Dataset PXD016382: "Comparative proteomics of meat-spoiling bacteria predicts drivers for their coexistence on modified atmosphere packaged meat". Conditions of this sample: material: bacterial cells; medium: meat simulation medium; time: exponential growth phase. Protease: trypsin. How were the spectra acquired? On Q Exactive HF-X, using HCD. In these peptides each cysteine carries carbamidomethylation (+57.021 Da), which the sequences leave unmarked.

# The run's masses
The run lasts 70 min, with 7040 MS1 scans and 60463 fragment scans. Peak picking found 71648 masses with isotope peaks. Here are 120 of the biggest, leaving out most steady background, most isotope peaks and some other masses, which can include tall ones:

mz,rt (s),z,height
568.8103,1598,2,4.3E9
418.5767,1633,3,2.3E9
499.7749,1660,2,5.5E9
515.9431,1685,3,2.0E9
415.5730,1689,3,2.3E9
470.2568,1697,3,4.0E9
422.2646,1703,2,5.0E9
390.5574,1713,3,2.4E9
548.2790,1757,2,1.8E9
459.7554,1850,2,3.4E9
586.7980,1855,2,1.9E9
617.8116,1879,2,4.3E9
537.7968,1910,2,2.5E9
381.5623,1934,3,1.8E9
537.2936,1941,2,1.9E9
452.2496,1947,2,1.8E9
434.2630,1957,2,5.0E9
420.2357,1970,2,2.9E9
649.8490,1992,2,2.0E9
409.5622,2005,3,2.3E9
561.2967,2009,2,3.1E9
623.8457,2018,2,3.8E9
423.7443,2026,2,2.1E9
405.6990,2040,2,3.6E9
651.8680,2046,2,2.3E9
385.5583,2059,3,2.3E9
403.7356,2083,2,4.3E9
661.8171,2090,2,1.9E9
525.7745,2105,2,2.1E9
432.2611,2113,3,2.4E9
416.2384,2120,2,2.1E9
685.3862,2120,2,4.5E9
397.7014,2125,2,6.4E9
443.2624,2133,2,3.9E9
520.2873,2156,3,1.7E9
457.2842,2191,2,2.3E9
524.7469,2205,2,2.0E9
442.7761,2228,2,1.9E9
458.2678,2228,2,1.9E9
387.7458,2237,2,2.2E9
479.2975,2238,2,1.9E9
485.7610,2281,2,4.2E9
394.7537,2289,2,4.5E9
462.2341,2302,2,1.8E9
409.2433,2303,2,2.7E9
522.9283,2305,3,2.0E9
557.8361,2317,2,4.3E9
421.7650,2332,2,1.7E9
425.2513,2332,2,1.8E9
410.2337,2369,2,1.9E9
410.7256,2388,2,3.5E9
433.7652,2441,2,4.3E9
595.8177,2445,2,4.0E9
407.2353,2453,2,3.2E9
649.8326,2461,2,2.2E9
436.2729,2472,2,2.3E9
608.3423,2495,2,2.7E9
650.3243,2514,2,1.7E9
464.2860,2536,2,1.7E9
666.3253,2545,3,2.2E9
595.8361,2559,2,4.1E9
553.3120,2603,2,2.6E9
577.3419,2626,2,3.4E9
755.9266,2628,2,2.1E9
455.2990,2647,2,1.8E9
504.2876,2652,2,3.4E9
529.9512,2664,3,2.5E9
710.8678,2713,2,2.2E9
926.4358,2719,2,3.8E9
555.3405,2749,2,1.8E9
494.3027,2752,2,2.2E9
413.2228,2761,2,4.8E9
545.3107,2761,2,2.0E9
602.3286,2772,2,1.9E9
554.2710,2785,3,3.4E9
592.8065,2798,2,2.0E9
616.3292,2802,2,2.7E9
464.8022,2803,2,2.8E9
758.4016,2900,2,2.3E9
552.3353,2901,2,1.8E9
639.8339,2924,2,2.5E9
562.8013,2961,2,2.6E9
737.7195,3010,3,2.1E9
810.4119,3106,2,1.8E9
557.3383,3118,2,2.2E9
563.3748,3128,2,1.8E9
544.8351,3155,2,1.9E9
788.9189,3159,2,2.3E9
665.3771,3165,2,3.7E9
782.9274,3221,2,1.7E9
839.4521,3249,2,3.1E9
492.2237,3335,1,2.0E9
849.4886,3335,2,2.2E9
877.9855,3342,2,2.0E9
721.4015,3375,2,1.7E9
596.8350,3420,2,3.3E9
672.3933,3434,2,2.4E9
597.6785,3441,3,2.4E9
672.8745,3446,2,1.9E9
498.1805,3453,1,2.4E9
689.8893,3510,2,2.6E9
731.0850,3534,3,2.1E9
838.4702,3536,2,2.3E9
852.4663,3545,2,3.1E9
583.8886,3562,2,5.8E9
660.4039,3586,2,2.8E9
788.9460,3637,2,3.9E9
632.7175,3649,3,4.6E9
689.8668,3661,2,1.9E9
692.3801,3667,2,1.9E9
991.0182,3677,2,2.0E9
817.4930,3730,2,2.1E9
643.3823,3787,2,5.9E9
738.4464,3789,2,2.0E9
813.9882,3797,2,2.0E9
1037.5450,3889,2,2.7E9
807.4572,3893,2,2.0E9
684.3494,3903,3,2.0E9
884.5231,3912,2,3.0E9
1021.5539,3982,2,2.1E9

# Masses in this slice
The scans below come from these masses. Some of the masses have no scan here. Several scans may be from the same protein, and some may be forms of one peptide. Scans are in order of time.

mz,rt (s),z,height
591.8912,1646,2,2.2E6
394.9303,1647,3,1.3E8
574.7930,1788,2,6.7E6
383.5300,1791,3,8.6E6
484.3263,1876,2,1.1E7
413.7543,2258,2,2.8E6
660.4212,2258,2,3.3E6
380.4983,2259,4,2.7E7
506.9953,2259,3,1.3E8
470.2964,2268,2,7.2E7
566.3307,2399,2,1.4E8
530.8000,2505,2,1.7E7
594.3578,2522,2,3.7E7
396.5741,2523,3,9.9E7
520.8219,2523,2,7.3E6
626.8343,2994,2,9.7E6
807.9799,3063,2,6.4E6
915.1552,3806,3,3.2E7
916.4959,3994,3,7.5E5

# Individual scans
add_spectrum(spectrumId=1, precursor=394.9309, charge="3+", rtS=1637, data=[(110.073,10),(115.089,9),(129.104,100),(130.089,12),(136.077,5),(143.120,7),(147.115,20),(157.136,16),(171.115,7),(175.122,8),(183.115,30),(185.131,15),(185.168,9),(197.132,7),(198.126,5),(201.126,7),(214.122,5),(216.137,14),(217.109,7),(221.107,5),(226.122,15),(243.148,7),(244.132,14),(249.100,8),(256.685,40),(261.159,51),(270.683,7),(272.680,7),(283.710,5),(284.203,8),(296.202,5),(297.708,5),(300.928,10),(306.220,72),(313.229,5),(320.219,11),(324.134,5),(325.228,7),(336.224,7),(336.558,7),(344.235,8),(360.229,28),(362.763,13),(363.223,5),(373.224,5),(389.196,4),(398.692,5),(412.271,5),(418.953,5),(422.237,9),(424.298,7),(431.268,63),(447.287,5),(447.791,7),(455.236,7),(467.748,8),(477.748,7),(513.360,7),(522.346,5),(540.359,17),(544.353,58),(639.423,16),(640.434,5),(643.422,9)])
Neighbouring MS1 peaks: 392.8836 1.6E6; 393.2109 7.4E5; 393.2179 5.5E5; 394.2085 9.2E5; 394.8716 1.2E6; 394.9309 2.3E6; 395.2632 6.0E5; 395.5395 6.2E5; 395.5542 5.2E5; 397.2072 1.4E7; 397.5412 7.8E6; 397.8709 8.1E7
Ion assignments: y1+ 147.12; y2+ 261.16; y3+ 360.23; y4+ 431.27; y5+ 544.35; y5++ 272.68; y6+ 643.42; b2+ 216.14; b3+ 344.24; b5+ 540.36; b5++ 270.68; b6+ 639.42; b6++ 320.22; y1-H2O+ 129.10; y1-NH3+ 130.09; y2-H2O+ 243.15; y2-NH3+ 244.13; b2-H2O+ 198.13; b5-H2O+ 522.35; int. VLA 284.20; int. PVV 296.20; int. KPV 325.23; int. KPVV 424.30
Top candidate: SKKPVVLAVNK, 0.99

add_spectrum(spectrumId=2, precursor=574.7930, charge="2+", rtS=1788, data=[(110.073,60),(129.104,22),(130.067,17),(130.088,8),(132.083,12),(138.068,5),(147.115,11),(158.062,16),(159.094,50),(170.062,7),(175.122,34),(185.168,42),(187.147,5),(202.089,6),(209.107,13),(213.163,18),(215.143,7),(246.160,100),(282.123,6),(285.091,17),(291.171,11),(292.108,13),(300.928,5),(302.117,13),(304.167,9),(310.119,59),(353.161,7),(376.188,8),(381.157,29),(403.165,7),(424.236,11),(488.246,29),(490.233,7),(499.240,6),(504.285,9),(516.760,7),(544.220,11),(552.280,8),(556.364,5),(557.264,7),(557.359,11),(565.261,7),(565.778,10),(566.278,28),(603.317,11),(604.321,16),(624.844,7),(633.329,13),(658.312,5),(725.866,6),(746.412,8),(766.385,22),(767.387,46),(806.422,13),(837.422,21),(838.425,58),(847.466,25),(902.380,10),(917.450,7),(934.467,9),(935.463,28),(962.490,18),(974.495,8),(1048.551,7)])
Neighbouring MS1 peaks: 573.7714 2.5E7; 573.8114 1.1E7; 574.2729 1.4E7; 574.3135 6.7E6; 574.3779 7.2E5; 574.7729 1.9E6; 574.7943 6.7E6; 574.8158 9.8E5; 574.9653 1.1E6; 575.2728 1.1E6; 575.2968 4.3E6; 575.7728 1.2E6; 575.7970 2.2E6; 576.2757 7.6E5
Ion assignments: y1+ 147.12; y3+ 376.19; y4+ 504.29; y5+ 633.33; y6+ 746.41; y7+ 847.47; y7++ 424.24; y8+ 962.49; b2+ 302.12; b3+ 403.17; y1-H2O+ 129.10; y1-NH3+ 130.09; precursor-H2O++ 565.78; precursor-NH3++ 566.28; imm. W 159.09
Top candidate: WDTLEKNDK, 0.99

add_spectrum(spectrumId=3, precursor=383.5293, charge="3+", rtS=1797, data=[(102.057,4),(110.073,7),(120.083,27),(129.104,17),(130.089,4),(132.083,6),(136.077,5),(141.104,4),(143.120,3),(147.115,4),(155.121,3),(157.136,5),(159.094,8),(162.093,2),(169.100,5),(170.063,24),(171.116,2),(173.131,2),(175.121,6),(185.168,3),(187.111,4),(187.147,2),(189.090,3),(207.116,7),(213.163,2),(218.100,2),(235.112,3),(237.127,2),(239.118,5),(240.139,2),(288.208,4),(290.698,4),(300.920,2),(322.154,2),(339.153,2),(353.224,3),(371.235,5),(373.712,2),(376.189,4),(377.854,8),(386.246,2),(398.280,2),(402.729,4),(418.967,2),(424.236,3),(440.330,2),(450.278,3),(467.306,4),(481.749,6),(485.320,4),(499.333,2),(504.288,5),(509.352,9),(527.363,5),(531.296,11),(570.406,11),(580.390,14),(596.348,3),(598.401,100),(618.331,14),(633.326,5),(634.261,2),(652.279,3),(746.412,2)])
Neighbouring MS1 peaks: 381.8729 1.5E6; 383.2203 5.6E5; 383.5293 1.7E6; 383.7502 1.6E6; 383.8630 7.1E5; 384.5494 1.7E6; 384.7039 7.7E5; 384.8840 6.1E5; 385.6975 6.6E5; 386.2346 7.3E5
Same neutral mass as scan 2, in a different charge state and at about the same time. The peaks in common include scan 2's y1+, y3+, y4+, y5+, y6+ and y7++.
Ion assignments: y1+ 147.12; y3+ 376.19; y4+ 504.29; y5+ 633.33; y6+ 746.41; y6++ 373.71; y7++ 424.24; y8++ 481.75; y1-H2O+ 129.10; y1-NH3+ 130.09; precursor-NH3+++ 377.85; imm. E 102.06; imm. W 159.09
Top candidate: WDTLEKNDK, 0.90

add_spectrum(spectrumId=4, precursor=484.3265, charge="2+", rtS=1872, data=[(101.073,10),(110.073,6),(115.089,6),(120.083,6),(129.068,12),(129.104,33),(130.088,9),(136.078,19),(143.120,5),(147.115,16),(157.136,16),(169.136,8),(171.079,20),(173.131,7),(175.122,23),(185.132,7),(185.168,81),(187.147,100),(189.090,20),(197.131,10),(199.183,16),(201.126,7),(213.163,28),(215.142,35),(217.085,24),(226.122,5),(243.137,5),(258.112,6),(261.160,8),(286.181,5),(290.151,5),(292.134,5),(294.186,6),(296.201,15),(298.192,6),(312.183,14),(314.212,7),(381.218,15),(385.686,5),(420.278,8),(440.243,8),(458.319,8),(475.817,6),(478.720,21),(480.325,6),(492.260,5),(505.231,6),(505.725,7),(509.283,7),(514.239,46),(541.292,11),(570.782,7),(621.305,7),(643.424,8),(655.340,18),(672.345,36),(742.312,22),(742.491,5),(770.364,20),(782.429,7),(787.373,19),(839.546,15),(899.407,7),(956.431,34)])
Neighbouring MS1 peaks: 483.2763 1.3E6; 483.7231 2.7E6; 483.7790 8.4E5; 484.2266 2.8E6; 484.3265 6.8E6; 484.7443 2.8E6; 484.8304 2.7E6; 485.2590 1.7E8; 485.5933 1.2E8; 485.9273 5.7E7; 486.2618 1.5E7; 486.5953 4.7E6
Compared with scan 1, the neutral mass is about 215.13 Da lighter. The peaks in common include that scan's y1+, y2+ and y6+.
Ion assignments: y1+ 147.12; y2+ 261.16; y6+ 643.42; y7+ 742.49; y8+ 839.55; y8++ 420.28; y1-H2O+ 129.10; y1-NH3+ 130.09; b6-NH3++ 296.20; precursor-NH3++ 475.82
Top candidate: KPVVLAVNK, 0.90
Apparently also in the isolation window: IVTIAGEDNTQHR, 3+, precursor 485.26. Ions: y1+ 175.12; b2+ 213.16; y2+ 312.18; b3+ 314.21; y3+ 440.24; y4+ 541.29; y5+ 655.34; y6+ 770.36; y7+ 899.41; y8+ 956.43

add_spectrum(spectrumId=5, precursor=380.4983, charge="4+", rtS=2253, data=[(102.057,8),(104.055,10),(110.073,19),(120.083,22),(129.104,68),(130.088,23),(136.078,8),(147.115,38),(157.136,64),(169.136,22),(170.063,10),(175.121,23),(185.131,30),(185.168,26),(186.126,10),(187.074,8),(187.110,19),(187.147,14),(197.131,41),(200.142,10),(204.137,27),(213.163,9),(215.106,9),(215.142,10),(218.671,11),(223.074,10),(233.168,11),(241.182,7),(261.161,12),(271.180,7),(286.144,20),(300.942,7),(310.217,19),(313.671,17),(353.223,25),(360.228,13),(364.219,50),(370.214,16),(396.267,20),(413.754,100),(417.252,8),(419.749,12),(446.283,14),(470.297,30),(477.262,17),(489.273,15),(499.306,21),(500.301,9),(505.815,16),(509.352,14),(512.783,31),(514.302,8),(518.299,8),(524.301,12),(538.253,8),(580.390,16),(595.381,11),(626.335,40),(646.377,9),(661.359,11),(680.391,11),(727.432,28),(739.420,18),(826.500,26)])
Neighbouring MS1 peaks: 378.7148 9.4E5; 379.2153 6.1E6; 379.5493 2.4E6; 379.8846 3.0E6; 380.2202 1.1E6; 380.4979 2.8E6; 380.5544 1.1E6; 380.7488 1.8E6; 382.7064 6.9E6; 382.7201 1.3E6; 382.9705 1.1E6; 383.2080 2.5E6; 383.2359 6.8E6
Ion assignments: y1+ 147.12; y2+ 204.14; y4+ 417.25; y5+ 514.30; y7+ 727.43; y7++ 364.22; y8+ 826.50; y8++ 413.75; y9++ 470.30; y10++ 505.82; b2+ 200.14; b4+ 396.27; b5+ 509.35; b6+ 580.39; y1-H2O+ 129.10; y1-NH3+ 130.09; y2-H2O+ 186.13; y2-NH3+ 187.11; int. PVI 310.22
Top candidate: AKPVIAIVGRPNVGK, 0.99
Apparently also in the isolation window: IADVIHEVGGK, 3+, precursor 379.89. Ions: b2+ 185.13; y3+ 261.16; y4+ 360.23; y5+ 489.27; y6+ 626.34; y7+ 739.42

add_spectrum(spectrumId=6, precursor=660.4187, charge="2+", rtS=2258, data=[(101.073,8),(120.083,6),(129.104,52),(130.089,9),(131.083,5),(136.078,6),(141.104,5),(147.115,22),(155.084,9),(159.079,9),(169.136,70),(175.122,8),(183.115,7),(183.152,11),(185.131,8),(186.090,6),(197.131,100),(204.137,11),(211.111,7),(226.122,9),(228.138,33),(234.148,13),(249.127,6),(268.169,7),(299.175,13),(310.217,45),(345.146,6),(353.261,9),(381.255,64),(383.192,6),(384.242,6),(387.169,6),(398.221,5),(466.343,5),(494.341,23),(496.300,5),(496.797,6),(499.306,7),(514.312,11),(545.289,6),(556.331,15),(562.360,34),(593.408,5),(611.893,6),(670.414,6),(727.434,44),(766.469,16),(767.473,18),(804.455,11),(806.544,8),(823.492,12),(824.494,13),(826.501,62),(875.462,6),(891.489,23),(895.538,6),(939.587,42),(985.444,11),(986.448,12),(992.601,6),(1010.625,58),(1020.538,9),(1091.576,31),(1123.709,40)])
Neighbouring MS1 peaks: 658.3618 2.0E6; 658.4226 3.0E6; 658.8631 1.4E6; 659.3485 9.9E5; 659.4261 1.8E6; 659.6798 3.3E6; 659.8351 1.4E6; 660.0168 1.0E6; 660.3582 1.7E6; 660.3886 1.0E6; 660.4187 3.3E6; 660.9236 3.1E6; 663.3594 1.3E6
Against scan 5, this peptide measures about 199.14 Da lighter. Recurring here: scan 5's y1+, y2+, y7+ and y8+. Shifted by that mass: that scan's b4+ to 197.13 (b2+ here), b5+ to 310.22 (b3+ here), b6+ to 381.26 (b4+ here).
Ion assignments: y1+ 147.12; y2+ 204.14; y6+ 670.41; y7+ 727.43; y8+ 826.50; y9+ 939.59; y10+ 1010.63; y11+ 1123.71; y11++ 562.36; y12++ 611.89; b2+ 197.13; b3+ 310.22; b4+ 381.26; b5+ 494.34; b6+ 593.41; b8+ 806.54; y1-H2O+ 129.10; y1-NH3+ 130.09; a2+ 169.14; a4+ 353.26; a5+ 466.34; int. IA 185.13
Top candidate: PVIAIVGRPNVGK, 0.99

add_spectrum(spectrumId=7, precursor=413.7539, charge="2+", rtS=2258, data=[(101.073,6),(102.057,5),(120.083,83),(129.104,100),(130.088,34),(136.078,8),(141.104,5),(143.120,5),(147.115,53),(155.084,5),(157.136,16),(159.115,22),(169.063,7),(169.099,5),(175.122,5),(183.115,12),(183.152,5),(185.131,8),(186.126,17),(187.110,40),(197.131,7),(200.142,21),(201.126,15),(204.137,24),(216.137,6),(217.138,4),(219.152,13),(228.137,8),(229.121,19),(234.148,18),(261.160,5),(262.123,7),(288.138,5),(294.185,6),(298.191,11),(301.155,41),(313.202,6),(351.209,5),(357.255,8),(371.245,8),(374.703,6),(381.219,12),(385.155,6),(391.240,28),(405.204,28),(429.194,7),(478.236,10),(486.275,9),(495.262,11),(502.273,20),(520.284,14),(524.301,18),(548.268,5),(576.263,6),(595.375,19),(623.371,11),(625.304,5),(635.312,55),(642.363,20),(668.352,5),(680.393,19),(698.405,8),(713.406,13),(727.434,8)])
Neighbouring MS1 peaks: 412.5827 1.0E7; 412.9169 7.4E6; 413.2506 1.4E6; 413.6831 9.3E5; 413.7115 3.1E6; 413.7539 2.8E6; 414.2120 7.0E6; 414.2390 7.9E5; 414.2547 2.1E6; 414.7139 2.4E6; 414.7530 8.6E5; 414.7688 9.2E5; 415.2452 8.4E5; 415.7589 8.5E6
Compared with scan 6, this peptide measures about 493.33 Da lighter. The two peak together, so the shorter may have broken off the longer in the ion source. The peaks in common include scan 6's y1+, y2+ and y7+.
Ion assignments: y1+ 147.12; y2+ 204.14; y7+ 727.43; b3+ 313.20; b5+ 524.30; b6+ 623.37; b7+ 680.39; y1-NH3+ 130.09; y2-H2O+ 186.13; y2-NH3+ 187.11; a2+ 129.10; a6+ 595.38
Top candidate: VGRPNVGK, 0.98

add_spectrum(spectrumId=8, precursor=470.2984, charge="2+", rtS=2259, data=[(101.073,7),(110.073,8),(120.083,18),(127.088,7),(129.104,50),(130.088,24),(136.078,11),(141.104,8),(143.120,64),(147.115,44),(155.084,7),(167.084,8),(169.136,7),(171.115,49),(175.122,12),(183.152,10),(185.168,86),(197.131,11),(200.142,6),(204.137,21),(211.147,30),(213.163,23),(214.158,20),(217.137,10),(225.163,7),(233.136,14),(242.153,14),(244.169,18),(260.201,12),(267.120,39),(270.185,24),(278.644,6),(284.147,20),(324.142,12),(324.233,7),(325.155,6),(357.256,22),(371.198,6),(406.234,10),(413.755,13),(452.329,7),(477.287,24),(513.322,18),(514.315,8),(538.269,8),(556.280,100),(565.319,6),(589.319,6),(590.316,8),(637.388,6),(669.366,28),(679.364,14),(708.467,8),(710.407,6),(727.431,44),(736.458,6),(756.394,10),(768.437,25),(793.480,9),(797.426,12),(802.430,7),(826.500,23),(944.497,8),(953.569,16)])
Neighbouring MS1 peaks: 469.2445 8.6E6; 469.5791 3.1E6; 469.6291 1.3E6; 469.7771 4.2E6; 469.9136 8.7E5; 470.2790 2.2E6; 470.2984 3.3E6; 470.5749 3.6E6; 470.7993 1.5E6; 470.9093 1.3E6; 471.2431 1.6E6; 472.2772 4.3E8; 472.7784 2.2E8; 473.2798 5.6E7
Against scan 7, the neutral mass is about 113.09 Da heavier. Shared peaks include scan 7's y1+, y2+ and y7+. Moved by the same mass: that scan's b5+ to 637.39 (b6+ here), b6+ to 736.46 (b7+ here), b7+ to 793.48 (b8+ here).
Ion assignments: y1+ 147.12; y2+ 204.14; y7+ 727.43; y8+ 826.50; y8++ 413.76; b2+ 213.16; b3+ 270.19; b6+ 637.39; b7+ 736.46; b8+ 793.48; y1-H2O+ 129.10; y1-NH3+ 130.09; y7-NH3+ 710.41; a2+ 185.17; a7+ 708.47
Top candidate: IVGRPNVGK, 0.99

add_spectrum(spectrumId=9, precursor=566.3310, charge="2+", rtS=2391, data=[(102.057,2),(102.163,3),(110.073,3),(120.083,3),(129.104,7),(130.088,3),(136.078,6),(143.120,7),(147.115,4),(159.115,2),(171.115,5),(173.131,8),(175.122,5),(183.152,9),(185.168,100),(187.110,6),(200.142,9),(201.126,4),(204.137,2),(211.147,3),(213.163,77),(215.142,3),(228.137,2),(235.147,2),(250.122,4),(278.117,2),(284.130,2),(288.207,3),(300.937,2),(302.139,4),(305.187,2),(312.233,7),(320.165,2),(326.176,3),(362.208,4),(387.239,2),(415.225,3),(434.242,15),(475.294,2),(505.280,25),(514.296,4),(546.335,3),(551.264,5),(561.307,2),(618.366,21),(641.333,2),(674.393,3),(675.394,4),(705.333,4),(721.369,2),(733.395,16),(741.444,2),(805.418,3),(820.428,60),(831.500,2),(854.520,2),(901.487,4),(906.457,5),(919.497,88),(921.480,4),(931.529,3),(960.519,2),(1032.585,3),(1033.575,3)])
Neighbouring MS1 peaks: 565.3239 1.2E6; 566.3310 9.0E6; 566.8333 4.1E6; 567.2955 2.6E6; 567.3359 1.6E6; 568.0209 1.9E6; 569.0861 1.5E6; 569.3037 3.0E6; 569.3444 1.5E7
Ion assignments: y1+ 175.12; y4+ 434.24; y5+ 505.28; y6+ 618.37; y7+ 733.40; y8+ 820.43; y9+ 919.50; y10+ 1032.59; b2+ 213.16; b3+ 312.23; b5+ 514.30; y9-H2O+ 901.49; a2+ 185.17; int. VS-CO 159.12; int. VS 187.11; int. VSD-H2O 284.13; int. VSD 302.14; int. IVSD 415.23
Top candidate: VIVSDIAGTTR, 0.99

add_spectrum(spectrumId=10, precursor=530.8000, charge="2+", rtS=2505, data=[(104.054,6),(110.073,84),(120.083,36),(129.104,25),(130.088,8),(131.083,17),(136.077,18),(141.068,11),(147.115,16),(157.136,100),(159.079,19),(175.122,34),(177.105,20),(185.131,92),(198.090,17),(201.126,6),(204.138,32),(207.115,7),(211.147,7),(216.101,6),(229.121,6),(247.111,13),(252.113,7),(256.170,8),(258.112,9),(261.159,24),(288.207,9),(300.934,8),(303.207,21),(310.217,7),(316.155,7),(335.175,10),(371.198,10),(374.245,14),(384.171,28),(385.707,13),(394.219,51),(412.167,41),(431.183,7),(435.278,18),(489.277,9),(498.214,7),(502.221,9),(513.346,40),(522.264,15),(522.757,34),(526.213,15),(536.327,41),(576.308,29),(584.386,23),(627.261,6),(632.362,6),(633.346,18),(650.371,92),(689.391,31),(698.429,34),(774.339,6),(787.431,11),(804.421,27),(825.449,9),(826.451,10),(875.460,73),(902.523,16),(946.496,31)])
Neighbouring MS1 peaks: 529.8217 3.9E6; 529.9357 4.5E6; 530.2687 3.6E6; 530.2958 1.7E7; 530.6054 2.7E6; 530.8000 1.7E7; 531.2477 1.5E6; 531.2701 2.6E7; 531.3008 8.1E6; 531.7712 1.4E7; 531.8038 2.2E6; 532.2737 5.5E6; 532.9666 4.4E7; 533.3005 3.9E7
Ion assignments: y1+ 147.12; y2+ 204.14; y3+ 303.21; y5+ 513.35; y6+ 584.39; y7+ 698.43; y9+ 902.52; b2+ 159.08; b3+ 216.10; y1-H2O+ 129.10; y1-NH3+ 130.09; b2-H2O+ 141.07; b3-H2O+ 198.09; a2+ 131.08; int. PIV 310.22; imm. F 120.08
Top candidate: ASGFNAPIVGK, 0.99

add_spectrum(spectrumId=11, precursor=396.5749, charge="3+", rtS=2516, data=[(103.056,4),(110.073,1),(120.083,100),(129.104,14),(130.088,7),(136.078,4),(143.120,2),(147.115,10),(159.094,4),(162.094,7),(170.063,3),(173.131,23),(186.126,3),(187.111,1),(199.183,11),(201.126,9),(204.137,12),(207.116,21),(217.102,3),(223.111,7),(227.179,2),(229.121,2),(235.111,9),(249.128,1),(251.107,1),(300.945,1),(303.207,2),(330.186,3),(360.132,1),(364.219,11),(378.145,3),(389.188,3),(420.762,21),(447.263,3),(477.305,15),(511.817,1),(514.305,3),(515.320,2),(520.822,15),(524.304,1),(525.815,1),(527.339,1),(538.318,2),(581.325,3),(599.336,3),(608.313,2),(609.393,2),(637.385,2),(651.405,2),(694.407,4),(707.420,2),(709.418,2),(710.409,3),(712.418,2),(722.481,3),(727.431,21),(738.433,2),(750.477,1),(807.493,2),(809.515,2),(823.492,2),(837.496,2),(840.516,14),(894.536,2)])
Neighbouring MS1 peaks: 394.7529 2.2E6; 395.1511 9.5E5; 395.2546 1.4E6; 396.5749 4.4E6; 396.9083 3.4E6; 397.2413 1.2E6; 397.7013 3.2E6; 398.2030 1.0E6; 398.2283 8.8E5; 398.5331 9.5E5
Ion assignments: y1+ 147.12; y2+ 204.14; y3+ 303.21; y5+ 514.31; y7+ 727.43; y7++ 364.22; y8+ 840.52; y8++ 420.76; y9++ 477.31; y10++ 520.82; b2+ 235.11; y1-H2O+ 129.10; y1-NH3+ 130.09; y2-H2O+ 186.13; y2-NH3+ 187.11; y7-NH3+ 710.41; y8-NH3+ 823.49; y10-H2O++ 511.82; b2-H2O+ 217.10; b3-H2O+ 330.19; a2+ 207.12; int. SL-CO 173.13; int. LI-CO 199.18; int. SL 201.13; int. LI 227.18; imm. F 120.08
Top candidate: FSLIGRPNVGK, 0.95

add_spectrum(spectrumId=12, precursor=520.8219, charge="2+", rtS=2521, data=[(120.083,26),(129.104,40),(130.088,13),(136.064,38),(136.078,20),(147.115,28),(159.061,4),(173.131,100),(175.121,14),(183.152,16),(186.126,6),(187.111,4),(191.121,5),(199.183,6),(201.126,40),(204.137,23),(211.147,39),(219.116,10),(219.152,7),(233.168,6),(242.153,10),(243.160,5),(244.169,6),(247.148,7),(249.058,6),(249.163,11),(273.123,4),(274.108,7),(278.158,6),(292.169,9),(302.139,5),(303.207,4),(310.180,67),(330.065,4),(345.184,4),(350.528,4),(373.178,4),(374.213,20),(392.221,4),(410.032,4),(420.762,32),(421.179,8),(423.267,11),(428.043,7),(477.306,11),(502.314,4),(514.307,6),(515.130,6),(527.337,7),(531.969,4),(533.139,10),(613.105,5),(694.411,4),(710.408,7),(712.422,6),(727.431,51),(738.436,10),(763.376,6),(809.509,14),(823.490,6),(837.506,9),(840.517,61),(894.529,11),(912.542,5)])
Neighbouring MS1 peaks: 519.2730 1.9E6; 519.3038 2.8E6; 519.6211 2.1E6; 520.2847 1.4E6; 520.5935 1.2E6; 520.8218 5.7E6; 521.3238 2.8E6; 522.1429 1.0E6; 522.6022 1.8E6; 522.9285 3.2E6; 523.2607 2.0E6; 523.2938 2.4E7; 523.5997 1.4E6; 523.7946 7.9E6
Against scan 11, this peptide measures about 147.07 Da lighter. Shared peaks include scan 11's y1+, y2+, y3+, y5+, y7+, y8+, y8++ and y9++.
Ion assignments: y1+ 147.12; y2+ 204.14; y3+ 303.21; y5+ 514.31; y7+ 727.43; y8+ 840.52; y8++ 420.76; y9++ 477.31; b2+ 201.13; b5+ 527.34; b7+ 738.44; b8+ 837.51; b9+ 894.53; y1-H2O+ 129.10; y1-NH3+ 130.09; y2-H2O+ 186.13; y2-NH3+ 187.11; y7-NH3+ 710.41; y8-NH3+ 823.49; a2+ 173.13; a8+ 809.51
Top candidate: SLIGRPNVGK, 0.80; alternatively SIIGRPNVGK, 0.15

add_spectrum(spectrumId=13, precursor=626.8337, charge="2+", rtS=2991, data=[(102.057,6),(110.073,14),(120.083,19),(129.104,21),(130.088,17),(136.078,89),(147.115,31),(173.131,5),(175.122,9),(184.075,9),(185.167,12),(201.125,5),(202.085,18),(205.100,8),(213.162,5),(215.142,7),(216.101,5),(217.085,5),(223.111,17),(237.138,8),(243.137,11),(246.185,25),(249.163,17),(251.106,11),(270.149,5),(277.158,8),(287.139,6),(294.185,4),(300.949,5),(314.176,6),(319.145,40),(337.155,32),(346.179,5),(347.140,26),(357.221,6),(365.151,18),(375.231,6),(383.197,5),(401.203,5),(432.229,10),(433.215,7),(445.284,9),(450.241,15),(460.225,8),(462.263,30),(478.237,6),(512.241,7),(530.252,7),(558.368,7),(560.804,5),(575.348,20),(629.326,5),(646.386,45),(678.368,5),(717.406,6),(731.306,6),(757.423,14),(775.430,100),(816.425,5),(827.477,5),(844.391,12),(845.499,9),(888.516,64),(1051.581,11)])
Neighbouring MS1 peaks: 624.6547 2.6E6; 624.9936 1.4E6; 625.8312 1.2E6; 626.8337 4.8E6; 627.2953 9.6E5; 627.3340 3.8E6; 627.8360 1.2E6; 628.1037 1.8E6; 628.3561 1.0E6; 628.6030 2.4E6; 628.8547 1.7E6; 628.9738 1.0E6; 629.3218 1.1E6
Ion assignments: y1+ 147.12; y2+ 246.19; y3+ 375.23; y4+ 462.26; y5+ 575.35; y6+ 646.39; y7+ 775.43; y8+ 888.52; y9+ 1051.58; b3+ 202.09; b4+ 365.15; b5+ 478.24; y1-H2O+ 129.10; y1-NH3+ 130.09; y3-H2O+ 357.22; y7-H2O+ 757.42; y10-H2O++ 560.80; b3-H2O+ 184.08; b4-H2O+ 347.14; b5-H2O+ 460.23; a4+ 337.16; a5+ 450.24; int. LS-CO 173.13; int. LS 201.13; int. IE-CO 215.14; int. SE 217.09; int. SY-CO 223.11; int. IE 243.14; int. YI-CO 249.16; int. SY 251.11; int. YI 277.16; int. IEA 314.18; imm. E 102.06; imm. Y 136.08
Top candidate: GGSYIEALSEVK, 0.99

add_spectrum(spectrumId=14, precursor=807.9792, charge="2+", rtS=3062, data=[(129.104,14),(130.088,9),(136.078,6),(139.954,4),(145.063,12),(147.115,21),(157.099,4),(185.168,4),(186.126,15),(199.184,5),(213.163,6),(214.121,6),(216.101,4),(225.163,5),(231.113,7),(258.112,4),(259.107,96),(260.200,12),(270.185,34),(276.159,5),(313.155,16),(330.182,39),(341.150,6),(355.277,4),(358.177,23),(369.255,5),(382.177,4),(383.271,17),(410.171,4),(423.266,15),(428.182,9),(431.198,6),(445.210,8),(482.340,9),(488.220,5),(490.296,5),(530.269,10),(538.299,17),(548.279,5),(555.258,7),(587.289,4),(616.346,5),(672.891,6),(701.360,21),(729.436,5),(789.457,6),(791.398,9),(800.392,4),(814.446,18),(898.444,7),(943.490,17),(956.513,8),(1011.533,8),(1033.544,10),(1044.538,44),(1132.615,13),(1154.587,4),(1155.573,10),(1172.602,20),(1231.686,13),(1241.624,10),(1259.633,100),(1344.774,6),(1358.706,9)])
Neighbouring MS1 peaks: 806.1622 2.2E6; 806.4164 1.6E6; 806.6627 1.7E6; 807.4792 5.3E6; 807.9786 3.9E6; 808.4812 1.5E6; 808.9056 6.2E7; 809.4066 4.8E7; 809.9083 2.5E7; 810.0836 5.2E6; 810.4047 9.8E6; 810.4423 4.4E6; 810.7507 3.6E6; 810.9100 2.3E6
Ion assignments: y1+ 147.12; y2+ 276.16; y4+ 490.30; y6+ 791.40; y8+ 1033.54; y9+ 1132.62; y10+ 1231.69; y10++ 616.35; y11+ 1344.77; y11++ 672.89; y12++ 729.44; b2+ 157.10; b3+ 270.19; b4+ 383.27; b5+ 482.34; y1-NH3+ 130.09; a2+ 129.10; a4+ 355.28
Top candidate: GVIIVVNKWDTLEK via the M+1 peak, 0.99

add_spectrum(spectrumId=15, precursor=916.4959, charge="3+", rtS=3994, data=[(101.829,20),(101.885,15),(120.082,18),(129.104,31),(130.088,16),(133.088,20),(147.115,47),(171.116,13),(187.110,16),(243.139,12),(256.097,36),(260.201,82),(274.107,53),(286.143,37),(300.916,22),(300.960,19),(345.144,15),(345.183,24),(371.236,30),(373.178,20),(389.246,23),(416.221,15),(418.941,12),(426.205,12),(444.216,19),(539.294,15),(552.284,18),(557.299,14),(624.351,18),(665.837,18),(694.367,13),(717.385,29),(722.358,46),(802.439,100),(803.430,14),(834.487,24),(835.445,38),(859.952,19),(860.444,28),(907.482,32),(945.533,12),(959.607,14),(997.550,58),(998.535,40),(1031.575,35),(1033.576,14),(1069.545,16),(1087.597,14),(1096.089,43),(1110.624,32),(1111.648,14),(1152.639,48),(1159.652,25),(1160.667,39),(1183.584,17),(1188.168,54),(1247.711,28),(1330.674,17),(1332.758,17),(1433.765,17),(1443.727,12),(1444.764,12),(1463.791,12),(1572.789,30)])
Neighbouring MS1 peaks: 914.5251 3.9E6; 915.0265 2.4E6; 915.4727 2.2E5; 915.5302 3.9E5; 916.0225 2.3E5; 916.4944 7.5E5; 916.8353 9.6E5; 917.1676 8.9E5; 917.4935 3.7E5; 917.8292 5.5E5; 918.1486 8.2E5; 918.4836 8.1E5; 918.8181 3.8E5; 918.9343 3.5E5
Ion assignments: y1+ 147.12; y2+ 260.20; y12+ 1332.76; y13+ 1463.79; y17++ 945.53; y19++ 1031.58; y20++ 1096.09; y21++ 1152.64; y22++ 1188.17; b3+ 274.11; b4+ 373.18; b5+ 444.22; b6+ 557.30; y1-H2O+ 129.10; y1-NH3+ 130.09; b3-H2O+ 256.10; b5-H2O+ 426.21; b6-H2O+ 539.29; a4+ 345.18; a5+ 416.22; int. DVA 286.14
Top candidate: GTDVALETADVVLMKDDLTQIASTIK, 0.90

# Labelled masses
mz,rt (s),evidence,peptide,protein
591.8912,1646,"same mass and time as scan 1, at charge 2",SKKPVVLAVNK,der
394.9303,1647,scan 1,SKKPVVLAVNK,der
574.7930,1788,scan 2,WDTLEKNDK,der
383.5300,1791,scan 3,WDTLEKNDK,der
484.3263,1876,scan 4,KPVVLAVNK,der
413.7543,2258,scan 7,VGRPNVGK,der
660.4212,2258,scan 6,PVIAIVGRPNVGK,der
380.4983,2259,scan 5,AKPVIAIVGRPNVGK,der
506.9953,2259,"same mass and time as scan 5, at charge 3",AKPVIAIVGRPNVGK,der
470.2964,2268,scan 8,IVGRPNVGK,der
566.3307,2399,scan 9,VIVSDIAGTTR,der
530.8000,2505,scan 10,ASGFNAPIVGK,cadA
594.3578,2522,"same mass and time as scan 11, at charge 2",FSLIGRPNVGK,der
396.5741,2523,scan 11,FSLIGRPNVGK,der
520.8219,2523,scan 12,SLIGRPNVGK (I or L uncertain),der
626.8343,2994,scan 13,GGSYIEALSEVK,cadA
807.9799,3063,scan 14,GVIIVVNKWDTLEK via the M+1 peak,der
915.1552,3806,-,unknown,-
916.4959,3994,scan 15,GTDVALETADVVLMKDDLTQIASTIK,cadA

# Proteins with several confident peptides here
- Scans 1, 2, 3, 4, 5, 6, 7, 8, 9, 11, 12 and 14: 11 peptides of GTPase Der (der, A0A1D2JX04). These scans cover residues 2-16, 110-120, 178-188, 201-211 and 288-304 of its 436 residues.
- Scans 10, 13 and 15: 3 peptides of Probable cadmium-transporting ATPase (cadA, A0A1D2K928). These scans cover residues 307-318, 421-431 and 541-566 of its 626 residues.